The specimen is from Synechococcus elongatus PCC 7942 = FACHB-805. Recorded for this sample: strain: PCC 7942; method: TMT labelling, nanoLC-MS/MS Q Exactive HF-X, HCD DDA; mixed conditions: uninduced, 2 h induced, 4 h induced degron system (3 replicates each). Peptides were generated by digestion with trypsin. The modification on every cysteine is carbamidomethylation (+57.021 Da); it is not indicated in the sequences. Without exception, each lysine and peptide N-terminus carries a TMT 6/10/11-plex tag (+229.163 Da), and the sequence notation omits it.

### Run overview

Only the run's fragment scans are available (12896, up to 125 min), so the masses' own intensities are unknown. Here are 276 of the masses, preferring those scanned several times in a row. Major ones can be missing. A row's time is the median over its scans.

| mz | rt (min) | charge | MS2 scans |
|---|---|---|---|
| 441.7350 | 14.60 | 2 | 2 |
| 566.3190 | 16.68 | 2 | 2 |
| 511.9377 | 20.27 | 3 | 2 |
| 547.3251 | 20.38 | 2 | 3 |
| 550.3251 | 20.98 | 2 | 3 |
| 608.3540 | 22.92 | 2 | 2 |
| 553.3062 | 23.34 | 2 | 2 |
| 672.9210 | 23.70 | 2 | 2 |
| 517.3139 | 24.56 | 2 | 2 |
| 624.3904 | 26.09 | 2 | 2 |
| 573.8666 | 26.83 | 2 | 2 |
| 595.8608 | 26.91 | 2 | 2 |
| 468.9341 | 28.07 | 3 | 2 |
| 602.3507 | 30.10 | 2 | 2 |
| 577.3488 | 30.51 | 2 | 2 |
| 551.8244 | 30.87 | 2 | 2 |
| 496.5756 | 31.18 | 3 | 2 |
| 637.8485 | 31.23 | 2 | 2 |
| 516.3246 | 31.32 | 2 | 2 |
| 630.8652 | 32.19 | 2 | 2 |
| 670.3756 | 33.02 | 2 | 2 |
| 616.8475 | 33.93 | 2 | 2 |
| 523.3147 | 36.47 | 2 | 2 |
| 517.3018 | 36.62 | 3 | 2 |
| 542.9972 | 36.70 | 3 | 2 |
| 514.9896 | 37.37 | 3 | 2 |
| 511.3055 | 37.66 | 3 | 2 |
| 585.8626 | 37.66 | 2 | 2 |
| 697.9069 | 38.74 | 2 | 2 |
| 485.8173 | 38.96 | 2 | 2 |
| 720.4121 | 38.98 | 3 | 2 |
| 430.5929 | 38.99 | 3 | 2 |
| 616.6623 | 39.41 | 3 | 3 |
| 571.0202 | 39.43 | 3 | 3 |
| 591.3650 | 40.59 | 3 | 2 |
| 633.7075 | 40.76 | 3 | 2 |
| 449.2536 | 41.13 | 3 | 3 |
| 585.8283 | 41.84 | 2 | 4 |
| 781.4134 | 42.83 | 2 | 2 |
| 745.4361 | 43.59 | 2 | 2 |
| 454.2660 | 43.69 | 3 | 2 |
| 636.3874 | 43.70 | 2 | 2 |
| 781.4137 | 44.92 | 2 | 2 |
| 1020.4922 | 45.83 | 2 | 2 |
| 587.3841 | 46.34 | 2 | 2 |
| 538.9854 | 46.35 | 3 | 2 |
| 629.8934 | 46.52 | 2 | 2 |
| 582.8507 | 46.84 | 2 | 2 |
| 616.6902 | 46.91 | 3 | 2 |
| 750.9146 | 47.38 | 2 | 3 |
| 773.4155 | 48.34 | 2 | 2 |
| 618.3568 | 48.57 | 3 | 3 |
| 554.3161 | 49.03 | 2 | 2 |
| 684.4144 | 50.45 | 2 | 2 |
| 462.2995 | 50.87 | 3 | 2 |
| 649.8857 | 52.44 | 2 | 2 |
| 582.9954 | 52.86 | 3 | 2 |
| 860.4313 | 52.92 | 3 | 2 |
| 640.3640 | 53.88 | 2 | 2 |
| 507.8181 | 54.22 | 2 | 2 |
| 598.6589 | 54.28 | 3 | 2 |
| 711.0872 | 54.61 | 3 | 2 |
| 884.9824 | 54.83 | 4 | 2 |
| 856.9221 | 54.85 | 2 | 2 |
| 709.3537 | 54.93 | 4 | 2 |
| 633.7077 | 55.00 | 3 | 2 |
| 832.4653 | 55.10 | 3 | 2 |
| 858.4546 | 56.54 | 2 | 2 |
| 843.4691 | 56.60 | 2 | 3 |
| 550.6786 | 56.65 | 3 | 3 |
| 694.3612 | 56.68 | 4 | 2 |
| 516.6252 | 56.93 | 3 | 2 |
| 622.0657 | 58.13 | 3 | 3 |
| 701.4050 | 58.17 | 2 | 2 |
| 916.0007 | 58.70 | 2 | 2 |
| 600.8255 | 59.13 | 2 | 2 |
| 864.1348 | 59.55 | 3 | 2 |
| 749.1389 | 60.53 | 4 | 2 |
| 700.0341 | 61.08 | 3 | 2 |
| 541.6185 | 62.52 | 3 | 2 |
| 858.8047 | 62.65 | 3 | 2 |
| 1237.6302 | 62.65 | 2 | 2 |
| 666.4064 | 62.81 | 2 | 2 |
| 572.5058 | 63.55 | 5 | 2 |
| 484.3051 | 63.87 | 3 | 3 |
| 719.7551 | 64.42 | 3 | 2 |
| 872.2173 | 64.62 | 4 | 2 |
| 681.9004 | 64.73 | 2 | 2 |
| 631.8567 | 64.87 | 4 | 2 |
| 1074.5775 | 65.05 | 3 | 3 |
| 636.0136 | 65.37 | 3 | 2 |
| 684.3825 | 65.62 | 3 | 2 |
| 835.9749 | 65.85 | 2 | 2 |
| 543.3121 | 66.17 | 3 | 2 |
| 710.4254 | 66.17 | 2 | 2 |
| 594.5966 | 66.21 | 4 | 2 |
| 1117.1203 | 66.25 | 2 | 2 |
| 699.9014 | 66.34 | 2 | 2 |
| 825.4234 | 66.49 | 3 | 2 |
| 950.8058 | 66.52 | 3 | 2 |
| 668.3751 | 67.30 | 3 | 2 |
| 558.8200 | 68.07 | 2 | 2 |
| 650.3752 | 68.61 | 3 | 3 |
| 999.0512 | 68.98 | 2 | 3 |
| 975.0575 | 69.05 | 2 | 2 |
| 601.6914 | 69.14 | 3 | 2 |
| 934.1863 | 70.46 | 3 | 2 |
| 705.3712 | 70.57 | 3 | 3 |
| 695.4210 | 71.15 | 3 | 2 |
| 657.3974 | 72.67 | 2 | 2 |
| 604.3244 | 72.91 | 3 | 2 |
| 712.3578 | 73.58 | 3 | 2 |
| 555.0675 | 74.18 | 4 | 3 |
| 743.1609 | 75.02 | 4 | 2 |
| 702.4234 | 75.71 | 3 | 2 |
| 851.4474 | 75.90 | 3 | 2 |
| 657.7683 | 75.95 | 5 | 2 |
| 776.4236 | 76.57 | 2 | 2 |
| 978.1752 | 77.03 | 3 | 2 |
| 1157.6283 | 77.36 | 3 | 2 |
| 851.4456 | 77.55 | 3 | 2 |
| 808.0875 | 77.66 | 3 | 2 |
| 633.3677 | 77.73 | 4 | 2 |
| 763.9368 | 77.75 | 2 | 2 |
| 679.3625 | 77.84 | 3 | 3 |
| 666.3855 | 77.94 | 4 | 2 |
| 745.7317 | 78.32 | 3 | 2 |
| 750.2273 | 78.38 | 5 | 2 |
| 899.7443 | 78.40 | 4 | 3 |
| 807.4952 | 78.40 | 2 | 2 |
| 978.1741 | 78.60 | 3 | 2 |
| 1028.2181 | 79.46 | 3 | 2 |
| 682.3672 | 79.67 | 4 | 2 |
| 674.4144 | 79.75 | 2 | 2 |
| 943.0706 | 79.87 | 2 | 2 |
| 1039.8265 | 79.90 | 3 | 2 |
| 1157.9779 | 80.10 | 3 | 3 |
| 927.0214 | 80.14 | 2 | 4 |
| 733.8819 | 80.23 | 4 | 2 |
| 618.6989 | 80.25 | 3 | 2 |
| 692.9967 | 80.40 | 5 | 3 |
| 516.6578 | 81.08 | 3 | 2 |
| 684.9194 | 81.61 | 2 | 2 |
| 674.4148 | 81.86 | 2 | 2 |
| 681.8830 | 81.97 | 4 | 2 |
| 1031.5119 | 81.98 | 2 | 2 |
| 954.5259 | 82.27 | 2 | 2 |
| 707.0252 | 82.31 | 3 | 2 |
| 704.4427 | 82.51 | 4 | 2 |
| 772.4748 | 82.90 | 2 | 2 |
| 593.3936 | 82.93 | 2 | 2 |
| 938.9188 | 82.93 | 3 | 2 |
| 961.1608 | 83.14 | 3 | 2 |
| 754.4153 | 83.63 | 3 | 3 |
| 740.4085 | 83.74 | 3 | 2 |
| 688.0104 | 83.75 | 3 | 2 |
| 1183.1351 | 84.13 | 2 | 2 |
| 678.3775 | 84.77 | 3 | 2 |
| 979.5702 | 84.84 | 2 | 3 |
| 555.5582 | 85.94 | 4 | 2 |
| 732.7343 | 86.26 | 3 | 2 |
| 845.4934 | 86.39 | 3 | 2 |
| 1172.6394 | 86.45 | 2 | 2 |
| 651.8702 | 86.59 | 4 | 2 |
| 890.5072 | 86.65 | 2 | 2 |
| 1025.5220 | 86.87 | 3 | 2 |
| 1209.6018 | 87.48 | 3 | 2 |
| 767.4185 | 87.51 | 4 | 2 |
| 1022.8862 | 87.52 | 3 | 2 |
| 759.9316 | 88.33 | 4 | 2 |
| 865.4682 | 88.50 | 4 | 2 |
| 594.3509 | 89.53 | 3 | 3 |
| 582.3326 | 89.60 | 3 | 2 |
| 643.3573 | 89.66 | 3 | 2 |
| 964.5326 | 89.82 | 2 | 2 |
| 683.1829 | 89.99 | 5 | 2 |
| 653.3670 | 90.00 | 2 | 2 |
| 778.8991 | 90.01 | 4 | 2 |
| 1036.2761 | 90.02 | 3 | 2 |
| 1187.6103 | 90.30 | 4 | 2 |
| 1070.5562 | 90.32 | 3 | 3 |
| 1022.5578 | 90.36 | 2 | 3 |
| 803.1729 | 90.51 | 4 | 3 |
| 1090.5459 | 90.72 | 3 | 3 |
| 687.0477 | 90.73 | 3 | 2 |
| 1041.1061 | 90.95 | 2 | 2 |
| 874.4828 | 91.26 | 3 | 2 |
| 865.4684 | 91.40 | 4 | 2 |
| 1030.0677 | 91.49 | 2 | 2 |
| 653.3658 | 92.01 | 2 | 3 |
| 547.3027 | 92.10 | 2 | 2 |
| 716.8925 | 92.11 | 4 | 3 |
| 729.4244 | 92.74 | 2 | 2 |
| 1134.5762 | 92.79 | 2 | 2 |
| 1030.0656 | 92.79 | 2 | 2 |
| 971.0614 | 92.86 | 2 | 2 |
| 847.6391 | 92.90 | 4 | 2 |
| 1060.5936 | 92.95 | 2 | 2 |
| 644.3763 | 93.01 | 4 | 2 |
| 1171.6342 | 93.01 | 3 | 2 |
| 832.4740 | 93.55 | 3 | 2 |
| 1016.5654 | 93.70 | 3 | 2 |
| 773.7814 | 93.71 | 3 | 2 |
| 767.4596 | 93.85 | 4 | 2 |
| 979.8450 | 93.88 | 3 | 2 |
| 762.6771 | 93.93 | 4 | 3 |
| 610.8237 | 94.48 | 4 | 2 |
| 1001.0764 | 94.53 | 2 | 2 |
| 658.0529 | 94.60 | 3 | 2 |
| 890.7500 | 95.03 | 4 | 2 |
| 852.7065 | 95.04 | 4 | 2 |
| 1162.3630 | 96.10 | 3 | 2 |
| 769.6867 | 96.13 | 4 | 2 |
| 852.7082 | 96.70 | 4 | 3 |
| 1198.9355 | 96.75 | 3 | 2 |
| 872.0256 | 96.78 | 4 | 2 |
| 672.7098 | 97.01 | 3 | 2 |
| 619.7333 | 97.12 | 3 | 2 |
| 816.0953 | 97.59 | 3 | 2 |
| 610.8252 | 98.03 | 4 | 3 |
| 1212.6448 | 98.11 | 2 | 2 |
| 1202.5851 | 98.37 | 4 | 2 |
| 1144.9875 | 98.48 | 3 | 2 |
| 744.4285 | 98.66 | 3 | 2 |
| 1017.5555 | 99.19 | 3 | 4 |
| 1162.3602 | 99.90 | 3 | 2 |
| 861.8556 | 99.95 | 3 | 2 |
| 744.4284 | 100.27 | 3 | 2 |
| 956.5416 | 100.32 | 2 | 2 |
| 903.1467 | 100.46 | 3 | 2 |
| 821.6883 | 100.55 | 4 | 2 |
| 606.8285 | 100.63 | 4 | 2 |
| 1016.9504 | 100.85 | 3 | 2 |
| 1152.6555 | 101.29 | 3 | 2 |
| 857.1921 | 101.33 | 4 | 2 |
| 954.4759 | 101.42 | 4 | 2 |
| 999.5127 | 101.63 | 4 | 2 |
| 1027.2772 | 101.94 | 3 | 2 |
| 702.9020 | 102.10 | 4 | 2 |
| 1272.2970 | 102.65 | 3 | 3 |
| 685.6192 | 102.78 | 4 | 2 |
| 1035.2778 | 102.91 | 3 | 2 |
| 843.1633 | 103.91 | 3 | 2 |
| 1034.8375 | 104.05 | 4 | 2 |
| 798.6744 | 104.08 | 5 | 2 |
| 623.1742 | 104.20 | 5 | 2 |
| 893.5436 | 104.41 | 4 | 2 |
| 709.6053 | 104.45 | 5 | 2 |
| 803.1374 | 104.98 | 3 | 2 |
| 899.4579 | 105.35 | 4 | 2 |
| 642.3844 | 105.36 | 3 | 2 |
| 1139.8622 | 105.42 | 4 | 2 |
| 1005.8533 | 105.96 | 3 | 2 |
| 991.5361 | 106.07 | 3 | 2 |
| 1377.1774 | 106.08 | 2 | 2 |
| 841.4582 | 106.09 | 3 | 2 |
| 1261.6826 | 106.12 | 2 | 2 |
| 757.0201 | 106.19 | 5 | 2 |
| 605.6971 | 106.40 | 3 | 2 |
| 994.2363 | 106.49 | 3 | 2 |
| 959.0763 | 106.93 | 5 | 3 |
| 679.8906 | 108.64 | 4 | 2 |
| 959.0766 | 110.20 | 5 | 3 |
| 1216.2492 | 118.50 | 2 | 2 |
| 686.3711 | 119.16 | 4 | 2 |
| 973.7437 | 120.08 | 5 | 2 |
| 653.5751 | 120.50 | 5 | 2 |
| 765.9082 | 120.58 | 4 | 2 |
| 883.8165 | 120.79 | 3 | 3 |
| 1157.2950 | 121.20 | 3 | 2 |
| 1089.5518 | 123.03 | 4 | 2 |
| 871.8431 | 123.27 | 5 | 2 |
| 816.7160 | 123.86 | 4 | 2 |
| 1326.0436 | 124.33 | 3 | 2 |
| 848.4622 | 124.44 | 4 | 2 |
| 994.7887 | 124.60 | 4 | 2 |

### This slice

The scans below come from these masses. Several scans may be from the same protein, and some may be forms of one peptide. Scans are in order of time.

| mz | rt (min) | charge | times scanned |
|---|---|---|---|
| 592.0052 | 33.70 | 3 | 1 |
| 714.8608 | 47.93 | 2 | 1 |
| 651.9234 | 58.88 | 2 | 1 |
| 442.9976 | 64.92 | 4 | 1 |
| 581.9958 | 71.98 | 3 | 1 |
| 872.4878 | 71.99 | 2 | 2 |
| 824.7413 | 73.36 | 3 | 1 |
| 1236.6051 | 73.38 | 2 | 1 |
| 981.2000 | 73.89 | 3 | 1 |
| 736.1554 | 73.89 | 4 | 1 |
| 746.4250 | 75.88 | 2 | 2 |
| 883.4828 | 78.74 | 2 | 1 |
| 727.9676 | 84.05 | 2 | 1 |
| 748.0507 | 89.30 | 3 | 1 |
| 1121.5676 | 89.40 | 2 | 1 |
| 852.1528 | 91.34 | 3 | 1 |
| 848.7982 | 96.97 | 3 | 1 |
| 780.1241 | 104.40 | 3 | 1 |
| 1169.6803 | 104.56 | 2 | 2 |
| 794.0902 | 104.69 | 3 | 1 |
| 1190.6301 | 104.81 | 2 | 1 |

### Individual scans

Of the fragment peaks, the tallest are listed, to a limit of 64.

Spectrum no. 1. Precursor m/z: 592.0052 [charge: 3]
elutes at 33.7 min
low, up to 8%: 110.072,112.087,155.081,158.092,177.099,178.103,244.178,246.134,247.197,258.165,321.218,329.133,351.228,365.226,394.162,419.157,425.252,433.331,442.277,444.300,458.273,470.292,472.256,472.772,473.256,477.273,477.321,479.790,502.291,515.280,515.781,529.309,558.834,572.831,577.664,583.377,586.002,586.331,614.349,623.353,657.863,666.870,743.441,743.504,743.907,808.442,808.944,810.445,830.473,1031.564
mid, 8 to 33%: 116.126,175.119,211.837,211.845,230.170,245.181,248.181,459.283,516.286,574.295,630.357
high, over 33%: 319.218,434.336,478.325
Hits:
  TRLETNSITSPGLR (near certain)
Ions assigned: 230.170 -> whole tag | 175.119 -> y1 | 630.357 -> y6 | 516.286 -> b7²⁺ | 442.277 -> y4 | 425.252 -> y4-NH3 | 830.473 -> y8 | 572.831 -> b8²⁺ | 666.870 -> b10²⁺ | 529.309 -> y5 | 158.092 -> y1-NH3 | 586.331 -> prec-NH3³⁺ | 470.292 -> b2-NH3 | 623.353 -> b9²⁺ | 743.907 -> b12²⁺ | 365.226 -> b4²⁺ | 583.377 -> b3-NH3 | 472.772 -> b6²⁺ | 1031.564 -> b7 | 586.002 -> prec-H2O³⁺ | 743.441 -> y7 | 112.087 -> immonium R-NH3 | 614.349 -> b9-H2O²⁺ | 657.863 -> b10-H2O²⁺

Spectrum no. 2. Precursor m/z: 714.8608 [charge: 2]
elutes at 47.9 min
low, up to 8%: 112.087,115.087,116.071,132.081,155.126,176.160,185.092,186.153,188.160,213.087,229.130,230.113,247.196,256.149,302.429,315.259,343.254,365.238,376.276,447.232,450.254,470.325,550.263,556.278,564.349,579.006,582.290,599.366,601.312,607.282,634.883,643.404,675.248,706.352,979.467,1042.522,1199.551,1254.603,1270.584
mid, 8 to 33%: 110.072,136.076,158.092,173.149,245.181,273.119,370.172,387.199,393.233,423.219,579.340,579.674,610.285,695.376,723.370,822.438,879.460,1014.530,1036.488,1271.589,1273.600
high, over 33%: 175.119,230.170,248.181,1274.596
Hits:
  YGCIVGYPDR (near certain)
Ions assigned: 230.170 -> whole tag | 175.119 -> y1 | 136.076 -> immonium Y | 879.460 -> b6 | 370.172 -> y3-NH3 | 610.285 -> b3 | 723.370 -> b4 | 1036.488 -> y9 | 822.438 -> b5 | 387.199 -> y3 | 393.233 -> b1 | 158.092 -> y1-NH3 | 273.119 -> y2-NH3 | 1014.530 -> a7 | 695.376 -> a4 | 607.282 -> y5 | 112.087 -> immonium R-NH3 | 706.352 -> y6 | 365.238 -> a1 | 1042.522 -> b7 | 1254.603 -> b9 | 450.254 -> b2 | 582.290 -> a3 | 550.263 -> y4 | 979.467 -> y8

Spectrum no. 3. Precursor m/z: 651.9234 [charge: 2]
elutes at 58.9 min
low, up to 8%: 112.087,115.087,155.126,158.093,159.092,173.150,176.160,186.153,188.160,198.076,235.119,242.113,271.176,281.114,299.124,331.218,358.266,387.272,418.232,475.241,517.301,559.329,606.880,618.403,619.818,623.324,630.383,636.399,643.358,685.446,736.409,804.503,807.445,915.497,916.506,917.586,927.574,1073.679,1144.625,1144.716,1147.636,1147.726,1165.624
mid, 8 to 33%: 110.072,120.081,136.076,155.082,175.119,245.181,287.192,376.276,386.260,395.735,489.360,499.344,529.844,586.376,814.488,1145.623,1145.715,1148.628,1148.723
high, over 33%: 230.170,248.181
Hits:
  GVLSVELK (near certain)
Ions assigned: 230.170 -> whole tag | 376.276 -> y1 | 386.260 -> b2 | 814.488 -> b6 | 586.376 -> b4 | 489.360 -> y2 | 287.192 -> b1 | 499.344 -> b3 | 358.266 -> a2 | 917.586 -> y6 | 804.503 -> y5 | 685.446 -> b5 | 618.403 -> y3 | 927.574 -> b7

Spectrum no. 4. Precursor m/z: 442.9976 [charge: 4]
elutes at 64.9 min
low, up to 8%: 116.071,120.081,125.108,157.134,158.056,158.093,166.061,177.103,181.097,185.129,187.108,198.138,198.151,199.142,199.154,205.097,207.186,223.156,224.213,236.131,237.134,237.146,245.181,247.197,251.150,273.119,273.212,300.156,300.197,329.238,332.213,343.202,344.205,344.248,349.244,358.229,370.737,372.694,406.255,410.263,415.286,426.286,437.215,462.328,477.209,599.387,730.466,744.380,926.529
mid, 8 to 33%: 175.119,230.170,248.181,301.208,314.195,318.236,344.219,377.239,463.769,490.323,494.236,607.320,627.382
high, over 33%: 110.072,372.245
Hits:
  FLHLADVHLGFDR (near certain)
Ions assigned: 110.072 -> immonium H | 490.323 -> b2 | 494.236 -> y4 | 230.170 -> whole tag | 463.769 -> b6²⁺ | 377.239 -> b1 | 607.320 -> y5 | 175.119 -> y1 | 314.195 -> b3²⁺ | 627.382 -> b3 | 120.081 -> immonium F | 349.244 -> a1 | 273.119 -> y2-NH3 | 370.737 -> b4²⁺ | 251.150 -> internal-LH | 372.694 -> y6²⁺ | 926.529 -> b6 | 237.134 -> internal-VH | 462.328 -> a2 | 223.156 -> internal-LH-CO | 437.215 -> y3 | 599.387 -> a3 | 300.156 -> internal-LAD | 744.380 -> y6 | 158.093 -> y1-NH3 | 406.255 -> b5²⁺ | 177.103 -> internal-GF-CO | 157.134 -> internal-LA-CO | 477.209 -> y4-NH3 | 185.129 -> internal-LA | 205.097 -> internal-GF

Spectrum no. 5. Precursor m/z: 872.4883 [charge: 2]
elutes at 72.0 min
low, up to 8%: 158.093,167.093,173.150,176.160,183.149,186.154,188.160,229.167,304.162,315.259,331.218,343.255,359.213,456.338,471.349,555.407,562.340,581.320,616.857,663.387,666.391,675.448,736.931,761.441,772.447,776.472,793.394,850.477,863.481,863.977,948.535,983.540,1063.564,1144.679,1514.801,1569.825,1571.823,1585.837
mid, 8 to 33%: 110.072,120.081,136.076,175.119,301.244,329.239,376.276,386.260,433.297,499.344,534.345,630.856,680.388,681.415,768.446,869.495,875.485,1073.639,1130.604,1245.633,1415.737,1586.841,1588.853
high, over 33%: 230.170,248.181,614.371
Hits:
  VGLDFNTSFTGK (near certain)
Ions assigned: 230.170 -> whole tag | 614.371 -> b4 | 433.297 -> y2 | 376.276 -> y1 | 301.244 -> a1 | 329.239 -> b1 | 534.345 -> y3 | 1130.604 -> y8 | 386.260 -> b2 | 768.446 -> y5 | 1415.737 -> y11 | 869.495 -> y6 | 875.485 -> b6 | 120.081 -> immonium F | 1245.633 -> y9 | 681.415 -> y4 | 499.344 -> b3 | 863.977 -> prec-NH3²⁺ | 471.349 -> a3 | 983.540 -> y7 | 761.441 -> b5 | 1063.564 -> b8 | 863.481 -> prec-H2O²⁺

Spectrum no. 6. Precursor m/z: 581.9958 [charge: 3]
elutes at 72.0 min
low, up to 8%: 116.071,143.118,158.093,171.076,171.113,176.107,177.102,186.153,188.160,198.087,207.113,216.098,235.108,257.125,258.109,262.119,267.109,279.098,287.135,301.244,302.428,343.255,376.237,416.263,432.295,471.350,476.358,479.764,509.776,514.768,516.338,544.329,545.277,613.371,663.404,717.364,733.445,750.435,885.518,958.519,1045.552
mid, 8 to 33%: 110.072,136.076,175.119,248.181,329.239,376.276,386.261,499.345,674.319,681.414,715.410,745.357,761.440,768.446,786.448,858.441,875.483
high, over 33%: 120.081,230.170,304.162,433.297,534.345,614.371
Same neutral mass as scan 5, at another charge and at about the same time. The peaks in common include that scan's b4, b5, b6, y1, y2, y3, y4 and y5.
Hits:
  VGLDFNTSFTGK (near certain)
Ions assigned: 120.081 -> immonium F | 614.371 -> b4 | 230.170 -> whole tag | 433.297 -> y2 | 534.345 -> y3 | 761.440 -> b5 | 681.414 -> y4 | 875.483 -> b6 | 499.345 -> b3 | 376.276 -> y1 | 386.261 -> b2 | 329.239 -> b1 | 768.446 -> y5 | 207.113 -> internal-SF-CO | 198.087 -> internal-NT-H2O | 663.404 -> y4-H2O | 1045.552 -> b8-H2O | 235.108 -> internal-SF | 143.118 -> internal-GL-CO | 733.445 -> a5 | 171.113 -> internal-GL | 262.119 -> internal-FN | 471.350 -> a3 | 958.519 -> b7-H2O | 301.244 -> a1 | 750.435 -> y5-H2O | 216.098 -> internal-NT | 516.338 -> y3-H2O

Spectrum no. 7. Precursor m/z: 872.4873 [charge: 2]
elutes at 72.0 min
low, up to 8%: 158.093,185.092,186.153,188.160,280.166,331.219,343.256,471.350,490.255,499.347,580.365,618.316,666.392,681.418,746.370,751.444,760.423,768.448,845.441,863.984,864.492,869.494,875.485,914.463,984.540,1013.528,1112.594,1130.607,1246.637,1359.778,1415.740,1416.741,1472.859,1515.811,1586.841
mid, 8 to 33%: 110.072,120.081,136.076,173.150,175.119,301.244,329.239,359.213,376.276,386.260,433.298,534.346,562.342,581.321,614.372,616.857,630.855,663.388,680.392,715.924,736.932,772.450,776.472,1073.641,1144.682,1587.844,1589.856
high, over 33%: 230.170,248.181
Same precursor as scan 5 and at about the same time. The peaks in common include scan 5's y1, y2, y3, y4, y5, y6, y8 and y11.
Hits:
  VGLDFNTSFTGK (near certain)
Ions assigned: 230.170 -> whole tag | 614.372 -> b4 | 433.298 -> y2 | 376.276 -> y1 | 301.244 -> a1 | 329.239 -> b1 | 386.260 -> b2 | 534.346 -> y3 | 120.081 -> immonium F | 1130.607 -> y8 | 768.448 -> y5 | 869.494 -> y6 | 875.485 -> b6 | 1416.741 -> y11 isotope | 681.418 -> y4 | 499.347 -> b3 | 471.350 -> a3 | 1112.594 -> y8-H2O | 1415.740 -> y11

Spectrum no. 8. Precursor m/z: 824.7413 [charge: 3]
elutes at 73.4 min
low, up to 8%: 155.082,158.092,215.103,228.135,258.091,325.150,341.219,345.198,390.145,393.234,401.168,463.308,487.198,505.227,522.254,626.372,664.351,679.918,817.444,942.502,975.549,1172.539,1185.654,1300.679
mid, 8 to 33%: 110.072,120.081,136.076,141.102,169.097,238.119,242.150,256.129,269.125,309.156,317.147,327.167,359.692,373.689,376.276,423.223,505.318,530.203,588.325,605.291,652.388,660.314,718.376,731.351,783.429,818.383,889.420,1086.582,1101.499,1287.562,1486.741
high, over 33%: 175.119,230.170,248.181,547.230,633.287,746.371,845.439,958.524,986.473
Hits:
  DCQIVLQVDADPASAIPCDR (near certain)
Ions assigned: 986.473 -> y9 | 547.230 -> y4 | 845.439 -> b5 | 746.371 -> b4 | 633.287 -> b3 | 175.119 -> y1 | 230.170 -> whole tag | 958.524 -> b6 | 530.203 -> y4-NH3 | 1086.582 -> b7 | 242.150 -> internal-QI | 818.383 -> y7 | 169.097 -> internal-PA | 141.102 -> internal-PA-CO | 718.376 -> a4 | 327.167 -> internal-PASA | 889.420 -> y8 | 1486.741 -> b11 | 238.119 -> internal-PAS-H2O | 660.314 -> y5 | 731.351 -> y6 | 1287.562 -> y12 | 1101.499 -> y10 | 256.129 -> internal-PAS | 605.291 -> a3 | 817.444 -> a5 | 158.092 -> y1-NH3 | 505.227 -> b2 | 345.198 -> b1 | 1300.679 -> b9 | 215.103 -> internal-VD | 1172.539 -> y11 | 258.091 -> internal-PC | 341.219 -> internal-QIV | 1185.654 -> b8 | 401.168 -> internal-VDAD | 228.135 -> internal-QV

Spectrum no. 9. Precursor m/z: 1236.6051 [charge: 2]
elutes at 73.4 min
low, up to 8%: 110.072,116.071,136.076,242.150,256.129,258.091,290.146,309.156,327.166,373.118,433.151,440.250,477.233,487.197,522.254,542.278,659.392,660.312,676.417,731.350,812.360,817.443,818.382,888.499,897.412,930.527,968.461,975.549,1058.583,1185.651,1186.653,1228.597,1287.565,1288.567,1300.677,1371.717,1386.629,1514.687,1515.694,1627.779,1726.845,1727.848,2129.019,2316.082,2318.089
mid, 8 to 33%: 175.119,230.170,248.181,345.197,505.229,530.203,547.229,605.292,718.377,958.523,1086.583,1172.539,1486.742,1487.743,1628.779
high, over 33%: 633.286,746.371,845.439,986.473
Same neutral mass as scan 8, in a different charge state and at about the same time. Recurring here: scan 8's y1, y4, y5, y6, y7, y9, y11 and y12.
Hits:
  DCQIVLQVDADPASAIPCDR (near certain)
Ions assigned: 986.473 -> y9 | 845.439 -> b5 | 746.371 -> b4 | 633.286 -> b3 | 175.119 -> y1 | 547.229 -> y4 | 958.523 -> b6 | 230.170 -> whole tag | 718.377 -> a4 | 530.203 -> y4-NH3 | 605.292 -> a3 | 1487.743 -> b11 isotope | 1486.742 -> b11 | 1086.583 -> b7 | 1172.539 -> y11 | 1628.779 -> y15 isotope | 345.197 -> b1 | 505.229 -> b2 | 1727.848 -> y16 isotope | 327.166 -> internal-PASA | 1300.677 -> b9 | 1627.779 -> y15 | 817.443 -> a5 | 477.233 -> a2 | 1726.845 -> y16 | 1515.694 -> y14 isotope | 1186.653 -> b8 isotope | 1185.651 -> b8 | 440.250 -> internal-PASAI | 1288.567 -> y12 isotope | 258.091 -> internal-PC | 373.118 -> internal-PCD | 1287.565 -> y12 | 1386.629 -> y13 | 968.461 -> y9-H2O | 660.312 -> y5 | 1371.717 -> b10 | 930.527 -> a6 | 242.150 -> internal-QI | 433.151 -> y3-NH3 | 1514.687 -> y14 | 290.146 -> y2 | 256.129 -> internal-PAS | 818.382 -> y7 | 1058.583 -> a7 | 731.350 -> y6

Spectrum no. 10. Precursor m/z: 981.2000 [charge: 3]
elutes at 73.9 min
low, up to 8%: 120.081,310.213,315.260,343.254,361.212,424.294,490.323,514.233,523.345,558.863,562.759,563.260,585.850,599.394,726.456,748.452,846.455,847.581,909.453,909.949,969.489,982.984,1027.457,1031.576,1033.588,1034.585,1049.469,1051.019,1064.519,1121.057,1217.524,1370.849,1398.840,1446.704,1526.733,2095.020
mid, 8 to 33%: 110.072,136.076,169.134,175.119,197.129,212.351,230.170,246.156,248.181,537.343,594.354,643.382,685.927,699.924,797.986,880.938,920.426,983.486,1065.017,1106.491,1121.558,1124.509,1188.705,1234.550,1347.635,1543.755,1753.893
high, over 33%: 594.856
Hits:
  IFKPEDPLPVLQGEGTCNLEAR (near certain)
Ions assigned: 594.856 -> b6²⁺ | 1543.755 -> y14 | 230.170 -> whole tag | 699.924 -> b8²⁺ | 1753.893 -> y16 | 1106.491 -> y10 | 1347.635 -> y12 | 1234.550 -> y11 | 175.119 -> y1 | 920.426 -> y8 | 1188.705 -> b6 | 797.986 -> b10²⁺ | 197.129 -> internal-PV | 643.382 -> b7²⁺ | 169.134 -> internal-PV-CO | 537.343 -> b5²⁺ | 246.156 -> y2 | 424.294 -> b3²⁺ | 343.254 -> b1 | 847.581 -> b3 | 1217.524 -> y11-NH3 | 1398.840 -> b8 | 315.260 -> a1 | 120.081 -> immonium F | 1446.704 -> y13 | 1049.469 -> y9 | 490.323 -> b2 | 748.452 -> b9²⁺ | 1031.576 -> b15-NH3²⁺ | 585.850 -> b6-H2O²⁺ | 1370.849 -> a8 | 310.213 -> internal-LPV | 2095.020 -> y19 | 1526.733 -> y14-NH3

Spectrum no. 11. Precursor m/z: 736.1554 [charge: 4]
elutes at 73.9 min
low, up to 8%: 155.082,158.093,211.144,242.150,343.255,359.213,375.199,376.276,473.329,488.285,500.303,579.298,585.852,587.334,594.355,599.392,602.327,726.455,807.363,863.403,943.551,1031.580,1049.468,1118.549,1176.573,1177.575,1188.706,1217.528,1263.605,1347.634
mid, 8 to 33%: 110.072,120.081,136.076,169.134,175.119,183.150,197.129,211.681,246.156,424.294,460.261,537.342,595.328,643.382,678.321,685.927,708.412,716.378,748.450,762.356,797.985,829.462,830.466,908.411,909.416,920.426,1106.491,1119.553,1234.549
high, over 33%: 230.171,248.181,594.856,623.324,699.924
The same neutral mass as scan 10, in a different charge state and at about the same time. Shared peaks include that scan's b10²⁺, y1, y2, y8, y9, y10, y11 and y12.
Hits:
  IFKPEDPLPVLQGEGTCNLEAR (near certain)
Ions assigned: 594.856 -> b6²⁺ | 699.924 -> b8²⁺ | 230.171 -> whole tag | 175.119 -> y1 | 1106.491 -> y10 | 643.382 -> b7²⁺ | 169.134 -> internal-PV-CO | 920.426 -> y8 | 246.156 -> y2 | 197.129 -> internal-PV | 797.985 -> b10²⁺ | 424.294 -> b3²⁺ | 183.150 -> internal-PL-CO | 120.081 -> immonium F | 537.342 -> b5²⁺ | 748.450 -> b9²⁺ | 1234.549 -> y11 | 762.356 -> y6 | 585.852 -> b6-H2O²⁺ | 375.199 -> y3 | 343.255 -> b1 | 1217.528 -> y11-NH3 | 1049.468 -> y9 | 602.327 -> y5 | 1188.706 -> b6 | 158.093 -> y1-NH3 | 242.150 -> internal-LQ | 211.144 -> internal-PL | 1347.634 -> y12 | 863.403 -> y7 | 488.285 -> y4 | 1031.580 -> b15-NH3²⁺
Likely interfering peptide: QAASEILSGPITEPFSGDR (3+, m/z 735.39): 500.303 -> b3 | 587.334 -> b4 | 678.321 -> y6 | 716.378 -> b5 | 807.363 -> y7 | 829.462 -> b6 | 908.411 -> y8 | 1118.549 -> y10

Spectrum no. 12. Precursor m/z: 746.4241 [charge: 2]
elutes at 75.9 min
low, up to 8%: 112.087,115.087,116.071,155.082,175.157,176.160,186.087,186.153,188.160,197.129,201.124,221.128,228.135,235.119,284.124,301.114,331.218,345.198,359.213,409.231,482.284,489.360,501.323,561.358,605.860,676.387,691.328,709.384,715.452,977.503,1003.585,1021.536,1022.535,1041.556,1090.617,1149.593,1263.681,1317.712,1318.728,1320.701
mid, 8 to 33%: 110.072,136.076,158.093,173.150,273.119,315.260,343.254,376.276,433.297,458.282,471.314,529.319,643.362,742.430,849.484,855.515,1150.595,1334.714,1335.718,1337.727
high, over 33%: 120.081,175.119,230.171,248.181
Hits:
  LQGDVLFSLDR (near certain)
Ions assigned: 230.171 -> whole tag | 175.119 -> y1 | 120.081 -> immonium F | 643.362 -> b4 | 343.254 -> b1 | 315.260 -> a1 | 742.430 -> b5 | 855.515 -> b6 | 158.093 -> y1-NH3 | 849.484 -> y7 | 273.119 -> y2-NH3 | 471.314 -> b2 | 112.087 -> immonium R-NH3 | 1022.535 -> y9 isotope | 1021.536 -> y9 | 301.114 -> internal-QGD | 1149.593 -> y10

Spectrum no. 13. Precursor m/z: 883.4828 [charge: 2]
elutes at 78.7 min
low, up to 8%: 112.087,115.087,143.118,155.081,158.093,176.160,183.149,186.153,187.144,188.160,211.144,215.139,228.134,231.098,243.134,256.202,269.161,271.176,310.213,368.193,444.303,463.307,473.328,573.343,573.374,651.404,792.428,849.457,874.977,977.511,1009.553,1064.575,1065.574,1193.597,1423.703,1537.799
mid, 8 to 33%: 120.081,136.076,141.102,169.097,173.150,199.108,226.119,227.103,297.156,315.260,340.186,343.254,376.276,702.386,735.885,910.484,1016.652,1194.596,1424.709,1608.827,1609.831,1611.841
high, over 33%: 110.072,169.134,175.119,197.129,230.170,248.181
Hits:
  LTEEFQSELATLR (near certain)
Ions assigned: 230.170 -> whole tag | 175.119 -> y1 | 120.081 -> immonium F | 343.254 -> b1 | 702.386 -> b4 | 315.260 -> a1 | 1194.596 -> b8 isotope | 1423.703 -> y12 | 1193.597 -> b8 | 158.093 -> y1-NH3 | 573.343 -> b3 | 849.457 -> b5 | 444.303 -> b2 | 1065.574 -> y9 isotope | 874.977 -> prec-NH3²⁺ | 1064.575 -> y9 | 271.176 -> y2-NH3 | 573.374 -> y5 | 977.511 -> b6 | 112.087 -> immonium R-NH3

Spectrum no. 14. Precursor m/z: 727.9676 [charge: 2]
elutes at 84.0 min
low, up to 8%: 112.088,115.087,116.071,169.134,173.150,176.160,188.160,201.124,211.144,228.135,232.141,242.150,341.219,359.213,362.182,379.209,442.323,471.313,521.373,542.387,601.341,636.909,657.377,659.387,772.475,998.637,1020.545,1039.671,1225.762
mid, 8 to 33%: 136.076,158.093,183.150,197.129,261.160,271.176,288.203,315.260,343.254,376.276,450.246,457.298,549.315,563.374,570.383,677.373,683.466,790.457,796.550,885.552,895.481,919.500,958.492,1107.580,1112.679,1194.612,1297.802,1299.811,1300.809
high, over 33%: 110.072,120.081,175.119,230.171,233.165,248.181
Hits:
  INLLLTAAQLR (near certain)
Ions assigned: 230.171 -> whole tag | 175.119 -> y1 | 343.254 -> b1 | 1112.679 -> y10 | 315.260 -> a1 | 683.466 -> b4 | 570.383 -> b3 | 457.298 -> b2 | 158.093 -> y1-NH3 | 288.203 -> y2 | 271.176 -> y2-NH3 | 885.552 -> y8 | 796.550 -> b5 | 542.387 -> a3 | 1039.671 -> b8 | 112.088 -> immonium R-NH3 | 772.475 -> y7 | 341.219 -> internal-NLL | 998.637 -> y9 | 659.387 -> y6

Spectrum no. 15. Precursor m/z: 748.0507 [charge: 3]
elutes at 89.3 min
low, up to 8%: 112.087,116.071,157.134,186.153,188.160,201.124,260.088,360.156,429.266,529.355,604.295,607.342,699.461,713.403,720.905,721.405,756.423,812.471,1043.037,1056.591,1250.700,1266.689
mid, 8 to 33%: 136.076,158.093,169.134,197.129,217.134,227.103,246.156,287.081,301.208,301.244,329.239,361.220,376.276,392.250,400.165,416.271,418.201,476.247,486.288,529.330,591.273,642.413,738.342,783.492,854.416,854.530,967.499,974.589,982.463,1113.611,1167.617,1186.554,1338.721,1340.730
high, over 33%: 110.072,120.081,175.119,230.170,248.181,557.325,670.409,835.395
Hits:
  AQGAILASDGFFPFDDSVR (near certain)
Ions assigned: 230.170 -> whole tag | 120.081 -> immonium F | 670.409 -> b5 | 557.325 -> b4 | 835.395 -> y7 | 175.119 -> y1 | 783.492 -> b6 | 361.220 -> y3 | 476.247 -> y4 | 982.463 -> y8 | 486.288 -> b3 | 738.342 -> y6 | 158.093 -> y1-NH3 | 854.530 -> b7 | 1113.611 -> b10 | 1186.554 -> y10 | 591.273 -> y5 | 301.208 -> b1 | 529.330 -> a4 | 642.413 -> a5 | 418.201 -> y7²⁺ | 260.088 -> internal-SDG | 1056.591 -> b9 | 429.266 -> b2 | 360.156 -> internal-PFD | 112.087 -> immonium R-NH3
Likely interfering peptide: VSILGFGAFEAR (2+, m/z 748.43): 246.156 -> y2 | 416.271 -> b2 | 529.355 -> b3 | 699.461 -> b5 | 854.416 -> y8 | 967.499 -> y9 | 974.589 -> b8 | 1167.617 -> y11 | 1250.700 -> b10

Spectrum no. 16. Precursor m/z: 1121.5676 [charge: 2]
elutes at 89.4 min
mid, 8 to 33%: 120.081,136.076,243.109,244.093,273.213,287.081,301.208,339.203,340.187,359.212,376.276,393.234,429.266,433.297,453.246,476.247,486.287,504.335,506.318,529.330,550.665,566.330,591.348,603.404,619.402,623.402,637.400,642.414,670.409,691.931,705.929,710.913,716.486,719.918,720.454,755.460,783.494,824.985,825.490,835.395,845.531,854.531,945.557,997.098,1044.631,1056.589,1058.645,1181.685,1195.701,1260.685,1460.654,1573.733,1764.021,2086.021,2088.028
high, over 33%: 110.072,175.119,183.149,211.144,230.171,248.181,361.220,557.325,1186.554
Same neutral mass as scan 15, at another charge and at about the same time. Recurring here: that scan's b6, b7, b9, y1, y3, y4, y7 and y10.
Hits:
  AQGAILASDGFFPFDDSVR (near certain)
Ions assigned: 230.171 -> whole tag | 361.220 -> y3 | 175.119 -> y1 | 557.325 -> b4 | 1186.554 -> y10 | 476.247 -> y4 | 670.409 -> b5 | 301.208 -> b1 | 783.494 -> b6 | 429.266 -> b2 | 486.287 -> b3 | 120.081 -> immonium F | 529.330 -> a4 | 273.213 -> a1 | 835.395 -> y7 | 1056.589 -> b9 | 854.531 -> b7 | 1260.685 -> b11 | 642.414 -> a5

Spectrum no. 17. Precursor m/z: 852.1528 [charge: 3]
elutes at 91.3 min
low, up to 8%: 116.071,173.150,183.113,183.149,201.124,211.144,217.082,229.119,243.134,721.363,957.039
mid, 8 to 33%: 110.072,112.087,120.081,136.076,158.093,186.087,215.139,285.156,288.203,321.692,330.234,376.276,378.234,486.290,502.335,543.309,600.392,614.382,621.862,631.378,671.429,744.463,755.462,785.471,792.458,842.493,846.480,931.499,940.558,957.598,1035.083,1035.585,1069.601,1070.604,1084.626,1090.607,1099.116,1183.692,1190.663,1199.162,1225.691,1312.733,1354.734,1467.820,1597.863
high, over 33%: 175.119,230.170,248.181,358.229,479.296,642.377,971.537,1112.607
Hits:
  QQGVLSEVLEIGDGRIETLLR (near certain)
Ions assigned: 175.119 -> y1 | 479.296 -> y8²⁺ | 230.170 -> whole tag | 971.537 -> b7 | 642.377 -> b4 | 1112.607 -> y10-NH3 | 358.229 -> b1 | 1070.604 -> b8 | 755.462 -> b5 | 543.309 -> b3 | 621.862 -> y11²⁺ | 502.335 -> y4 | 330.234 -> a1 | 940.558 -> y8-NH3 | 1312.733 -> b10 | 1225.691 -> y11-NH3 | 486.290 -> b2 | 846.480 -> prec-NH3³⁺ | 1035.585 -> y19²⁺ isotope | 158.093 -> y1-NH3 | 842.493 -> b6 | 792.458 -> y14²⁺ | 614.382 -> a4 | 1597.863 -> b13 | 1183.692 -> b9 | 1354.734 -> y12-NH3 | 1099.116 -> y20²⁺ | 1035.083 -> y19²⁺ | 1467.820 -> y13-NH3 | 1090.607 -> y20-NH3²⁺ | 744.463 -> y6 | 186.087 -> internal-QG | 631.378 -> y5 | 1190.663 -> b20²⁺ | 215.139 -> internal-TL | 285.156 -> internal-QGV | 112.087 -> immonium R-NH3 | 288.203 -> y2 | 217.082 -> internal-SE | 183.113 -> internal-LS-H2O | 957.039 -> y17²⁺ | 229.119 -> internal-EV | 201.124 -> internal-LS | 243.134 -> internal-LE

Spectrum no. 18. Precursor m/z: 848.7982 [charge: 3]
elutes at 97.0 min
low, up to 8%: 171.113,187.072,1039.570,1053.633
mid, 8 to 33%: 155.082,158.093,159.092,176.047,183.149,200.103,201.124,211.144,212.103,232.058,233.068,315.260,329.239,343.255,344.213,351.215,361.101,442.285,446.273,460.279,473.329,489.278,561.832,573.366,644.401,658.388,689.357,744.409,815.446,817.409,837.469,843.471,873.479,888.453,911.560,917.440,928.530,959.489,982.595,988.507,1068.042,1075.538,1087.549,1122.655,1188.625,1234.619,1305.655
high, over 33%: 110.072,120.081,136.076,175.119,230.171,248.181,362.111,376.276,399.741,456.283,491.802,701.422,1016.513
Hits:
  VMLAGPLAASVAFAGAAQAESLNR (near certain)
Ions assigned: 701.422 -> b5 | 230.171 -> whole tag | 120.081 -> immonium F | 175.119 -> y1 | 1016.513 -> y10 | 1087.549 -> y11 | 1234.619 -> y12 | 644.401 -> b4 | 1122.655 -> b10-H2O | 911.560 -> b7 | 888.453 -> y8 | 1305.655 -> y13 | 489.278 -> y4 | 982.595 -> b8 | 573.366 -> b3 | 200.103 -> internal-AGA | 689.357 -> y6 | 959.489 -> y9 | 158.093 -> y1-NH3 | 460.279 -> b2 | 329.239 -> b1 | 817.409 -> y7 | 1053.633 -> b9

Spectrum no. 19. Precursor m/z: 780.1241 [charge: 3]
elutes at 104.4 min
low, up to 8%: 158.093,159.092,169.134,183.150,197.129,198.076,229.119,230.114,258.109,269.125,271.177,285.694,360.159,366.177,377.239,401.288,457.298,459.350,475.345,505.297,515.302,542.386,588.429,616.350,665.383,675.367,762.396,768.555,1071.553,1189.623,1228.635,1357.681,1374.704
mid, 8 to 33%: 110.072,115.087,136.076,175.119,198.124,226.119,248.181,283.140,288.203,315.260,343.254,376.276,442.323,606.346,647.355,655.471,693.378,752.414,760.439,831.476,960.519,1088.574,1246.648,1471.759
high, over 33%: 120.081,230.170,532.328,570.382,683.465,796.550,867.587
Hits:
  LVQILAPQGTQEAIDMILR (very likely)
Ions assigned: 570.382 -> b3 | 683.465 -> b4 | 796.550 -> b5 | 230.170 -> whole tag | 867.587 -> b6 | 532.328 -> y4 | 175.119 -> y1 | 226.119 -> internal-PQ | 442.323 -> b2 | 1246.648 -> y11 | 343.254 -> b1 | 831.476 -> y7 | 1471.759 -> y13 | 647.355 -> y5 | 960.519 -> y8 | 655.471 -> a4 | 283.140 -> internal-PQG | 198.124 -> internal-PQ-CO | 1088.574 -> y9 | 760.439 -> y6 | 315.260 -> a1 | 288.203 -> y2 | 1189.623 -> y10 | 271.177 -> y2-NH3 | 542.386 -> a3 | 1357.681 -> y12-NH3 | 1071.553 -> y9-NH3 | 768.555 -> a5 | 158.093 -> y1-NH3 | 401.288 -> y3 | 230.114 -> internal-TQ | 258.109 -> internal-QE | 1374.704 -> y12 | 360.159 -> internal-IDM | 229.119 -> internal-ID | 515.302 -> y4-NH3 | 1228.635 -> y11-H2O

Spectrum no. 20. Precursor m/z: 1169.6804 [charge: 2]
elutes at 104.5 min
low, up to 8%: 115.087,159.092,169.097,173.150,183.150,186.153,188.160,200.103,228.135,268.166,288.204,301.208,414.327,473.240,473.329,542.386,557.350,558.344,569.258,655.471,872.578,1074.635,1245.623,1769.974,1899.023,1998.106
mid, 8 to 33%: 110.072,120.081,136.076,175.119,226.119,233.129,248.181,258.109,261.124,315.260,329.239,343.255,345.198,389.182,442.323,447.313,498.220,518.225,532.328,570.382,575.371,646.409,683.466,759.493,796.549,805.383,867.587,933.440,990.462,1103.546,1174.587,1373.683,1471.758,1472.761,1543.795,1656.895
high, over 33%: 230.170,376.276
The same neutral mass as scan 19, at another charge and at about the same time. Recurring here: scan 19's b3, b4, b5, b6, y1, y2, y4 and y13.
Hits:
  LVQILAPQGTQEAIDMILR (near certain)
Ions assigned: 230.170 -> whole tag | 570.382 -> b3 | 343.255 -> b1 | 175.119 -> y1 | 532.328 -> y4 | 683.466 -> b4 | 442.323 -> b2 | 796.549 -> b5 | 315.260 -> a1 | 1471.758 -> y13 | 867.587 -> b6 | 473.240 -> internal-IDMI | 288.204 -> y2 | 414.327 -> a2 | 542.386 -> a3 | 655.471 -> a4

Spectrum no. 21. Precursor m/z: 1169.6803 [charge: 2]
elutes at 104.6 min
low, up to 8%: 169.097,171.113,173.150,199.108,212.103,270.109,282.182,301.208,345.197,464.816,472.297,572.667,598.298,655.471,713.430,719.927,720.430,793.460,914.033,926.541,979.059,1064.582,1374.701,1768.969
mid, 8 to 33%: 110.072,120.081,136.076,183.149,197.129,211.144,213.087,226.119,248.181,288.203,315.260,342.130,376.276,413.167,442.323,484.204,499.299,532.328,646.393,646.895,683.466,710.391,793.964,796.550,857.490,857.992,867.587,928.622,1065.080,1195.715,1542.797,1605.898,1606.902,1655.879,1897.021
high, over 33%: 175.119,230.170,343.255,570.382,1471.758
The same precursor as scan 20 and at about the same time. Recurring here: scan 20's b3, b4, b5, b6, y1, y2, y4 and y13.
Hits:
  LVQILAPQGTQEAIDMILR (near certain)
Ions assigned: 230.170 -> whole tag | 570.382 -> b3 | 1471.758 -> y13 | 175.119 -> y1 | 343.255 -> b1 | 532.328 -> y4 | 796.550 -> b5 | 683.466 -> b4 | 442.323 -> b2 | 867.587 -> b6 | 1655.879 -> y15 | 288.203 -> y2 | 315.260 -> a1 | 1542.797 -> y14 | 1897.021 -> y17 | 655.471 -> a4 | 1768.969 -> y16 | 282.182 -> internal-LAP | 1374.701 -> y12

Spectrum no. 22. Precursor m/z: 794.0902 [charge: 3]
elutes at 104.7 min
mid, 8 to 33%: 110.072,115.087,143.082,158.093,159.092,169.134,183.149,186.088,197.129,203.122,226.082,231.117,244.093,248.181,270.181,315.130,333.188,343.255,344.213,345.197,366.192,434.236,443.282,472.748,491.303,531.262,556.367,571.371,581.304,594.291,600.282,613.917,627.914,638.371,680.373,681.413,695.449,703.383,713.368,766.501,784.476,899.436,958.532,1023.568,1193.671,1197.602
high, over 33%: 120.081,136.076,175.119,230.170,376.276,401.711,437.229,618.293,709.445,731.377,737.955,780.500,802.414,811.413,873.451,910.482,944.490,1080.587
Hits:
  DADSIAAANELGLVMVFTGTR (near certain)
Ions assigned: 230.170 -> whole tag | 802.414 -> b6 | 1080.587 -> y10 | 731.377 -> b5 | 618.293 -> b4 | 120.081 -> immonium F | 873.451 -> b7 | 811.413 -> y7 | 175.119 -> y1 | 910.482 -> y8 | 944.490 -> b8 | 244.093 -> internal-NE | 531.262 -> b3 | 581.304 -> y5 | 680.373 -> y6 | 1193.671 -> y11 | 345.197 -> b1 | 703.383 -> a5 | 434.236 -> y4 | 600.282 -> b4-H2O | 1023.568 -> y9 | 158.093 -> y1-NH3 | 186.088 -> internal-AN | 315.130 -> internal-ANE | 713.368 -> b5-H2O | 231.117 -> internal-VM | 226.082 -> internal-NE-H2O | 333.188 -> y3 | 270.181 -> internal-GLV | 143.082 -> internal-AA | 115.087 -> internal-AA-CO | 203.122 -> internal-VM-CO

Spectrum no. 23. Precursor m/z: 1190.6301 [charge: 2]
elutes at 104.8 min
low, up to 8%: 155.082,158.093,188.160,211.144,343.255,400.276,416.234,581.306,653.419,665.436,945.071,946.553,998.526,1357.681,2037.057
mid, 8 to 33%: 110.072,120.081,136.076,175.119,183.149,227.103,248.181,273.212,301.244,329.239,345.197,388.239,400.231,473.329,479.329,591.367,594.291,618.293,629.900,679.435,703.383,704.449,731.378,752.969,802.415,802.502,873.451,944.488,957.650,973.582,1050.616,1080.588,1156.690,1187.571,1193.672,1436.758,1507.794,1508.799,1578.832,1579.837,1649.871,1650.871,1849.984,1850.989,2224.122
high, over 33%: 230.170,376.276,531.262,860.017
The same neutral mass as scan 22, at another charge and at about the same time. Recurring here: that scan's b5, b6, b7, b8, y1, y5, y10 and y11.
Hits:
  DADSIAAANELGLVMVFTGTR (near certain)
Ions assigned: 230.170 -> whole tag | 531.262 -> b3 | 175.119 -> y1 | 618.293 -> b4 | 345.197 -> b1 | 802.415 -> b6 | 120.081 -> immonium F | 1650.871 -> y16 isotope | 731.378 -> b5 | 873.451 -> b7 | 1508.799 -> y14 isotope | 1579.837 -> y15 isotope | 1649.871 -> y16 | 703.383 -> a5 | 944.488 -> b8 | 1193.672 -> y11 | 1578.832 -> y15 | 1507.794 -> y14 | 1849.984 -> y18 | 1080.588 -> y10 | 1436.758 -> y13 | 1187.571 -> b10 | 388.239 -> a2 | 416.234 -> b2 | 158.093 -> y1-NH3 | 581.306 -> y5 | 1357.681 -> b12

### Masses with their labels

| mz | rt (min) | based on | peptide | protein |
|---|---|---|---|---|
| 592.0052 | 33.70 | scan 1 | TRLETNSITSPGLR | Probable porin major outer membrane protein (Q31MQ4) |
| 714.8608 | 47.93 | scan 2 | YGCIVGYPDR | Probable porin major outer membrane protein (Q31MQ4) |
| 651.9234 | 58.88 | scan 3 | GVLSVELK | Nuclease SbcCD subunit D (Q31NT7) |
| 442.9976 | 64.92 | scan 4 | FLHLADVHLGFDR | Nuclease SbcCD subunit D (Q31NT7) |
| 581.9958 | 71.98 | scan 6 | VGLDFNTSFTGK | Probable porin major outer membrane protein (Q31MQ4) |
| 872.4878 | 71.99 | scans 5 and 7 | VGLDFNTSFTGK | Probable porin major outer membrane protein (Q31MQ4) |
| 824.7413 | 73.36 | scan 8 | DCQIVLQVDADPASAIPCDR | Uncharacterized protein SEF0033 (Q8KPR1) |
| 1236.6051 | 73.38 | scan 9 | DCQIVLQVDADPASAIPCDR | Uncharacterized protein SEF0033 (Q8KPR1) |
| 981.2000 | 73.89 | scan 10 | IFKPEDPLPVLQGEGTCNLEAR | Uncharacterized protein SEF0033 (Q8KPR1) |
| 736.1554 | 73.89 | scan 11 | IFKPEDPLPVLQGEGTCNLEAR | Uncharacterized protein SEF0033 (Q8KPR1) |
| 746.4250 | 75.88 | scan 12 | LQGDVLFSLDR | Probable porin major outer membrane protein (Q31MQ4) |
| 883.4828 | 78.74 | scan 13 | LTEEFQSELATLR | Probable porin major outer membrane protein (Q31MQ4) |
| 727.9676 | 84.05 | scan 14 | INLLLTAAQLR | DUF3084 domain-containing protein (Q31S09) |
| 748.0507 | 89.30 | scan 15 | AQGAILASDGFFPFDDSVR | purH |
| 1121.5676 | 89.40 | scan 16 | AQGAILASDGFFPFDDSVR | purH |
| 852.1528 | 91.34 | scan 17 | QQGVLSEVLEIGDGRIETLLR | DUF3084 domain-containing protein (Q31S09) |
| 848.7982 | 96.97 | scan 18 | VMLAGPLAASVAFAGAAQAESLNR | Probable porin major outer membrane protein (Q31MQ4) |
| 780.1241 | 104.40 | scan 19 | LVQILAPQGTQEAIDMILR | DUF3084 domain-containing protein (Q31S09) |
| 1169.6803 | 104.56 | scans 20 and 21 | LVQILAPQGTQEAIDMILR | DUF3084 domain-containing protein (Q31S09) |
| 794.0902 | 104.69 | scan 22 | DADSIAAANELGLVMVFTGTR | purH |
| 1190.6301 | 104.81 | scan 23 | DADSIAAANELGLVMVFTGTR | purH |

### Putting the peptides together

- Scans 1, 2, 5, 6, 7, 12, 13 and 18: 6 peptides of Probable porin major outer membrane protein (Synpcc7942_1635, Q31MQ4). These scans cover residues 7-30, 75-84, 124-136, 160-170, 187-198 and 203-216 of its 548 residues.
- Scans 3 and 4: 2 peptides of Nuclease SbcCD subunit D (Synpcc7942_1252, Q31NT7). These scans cover residues 4-16 and 247-254 of its 425 residues.
- Scans 8, 9, 10 and 11: 2 peptides of Uncharacterized protein SEF0033 (SEF0033, Q8KPR1). These scans cover residues 105-124 and 177-198 of its 232 residues.
- Scans 14, 17, 19, 20 and 21: 3 peptides of DUF3084 domain-containing protein (Synpcc7942_0128, Q31S09). These scans cover residues 238-256, 353-363 and 366-386 of its 432 residues.
- Scans 15, 16, 22 and 23: 2 peptides of Bifunctional purine biosynthesis protein PurH (purH, Q31R91). These scans cover residues 452-470 and 489-509 of its 513 residues.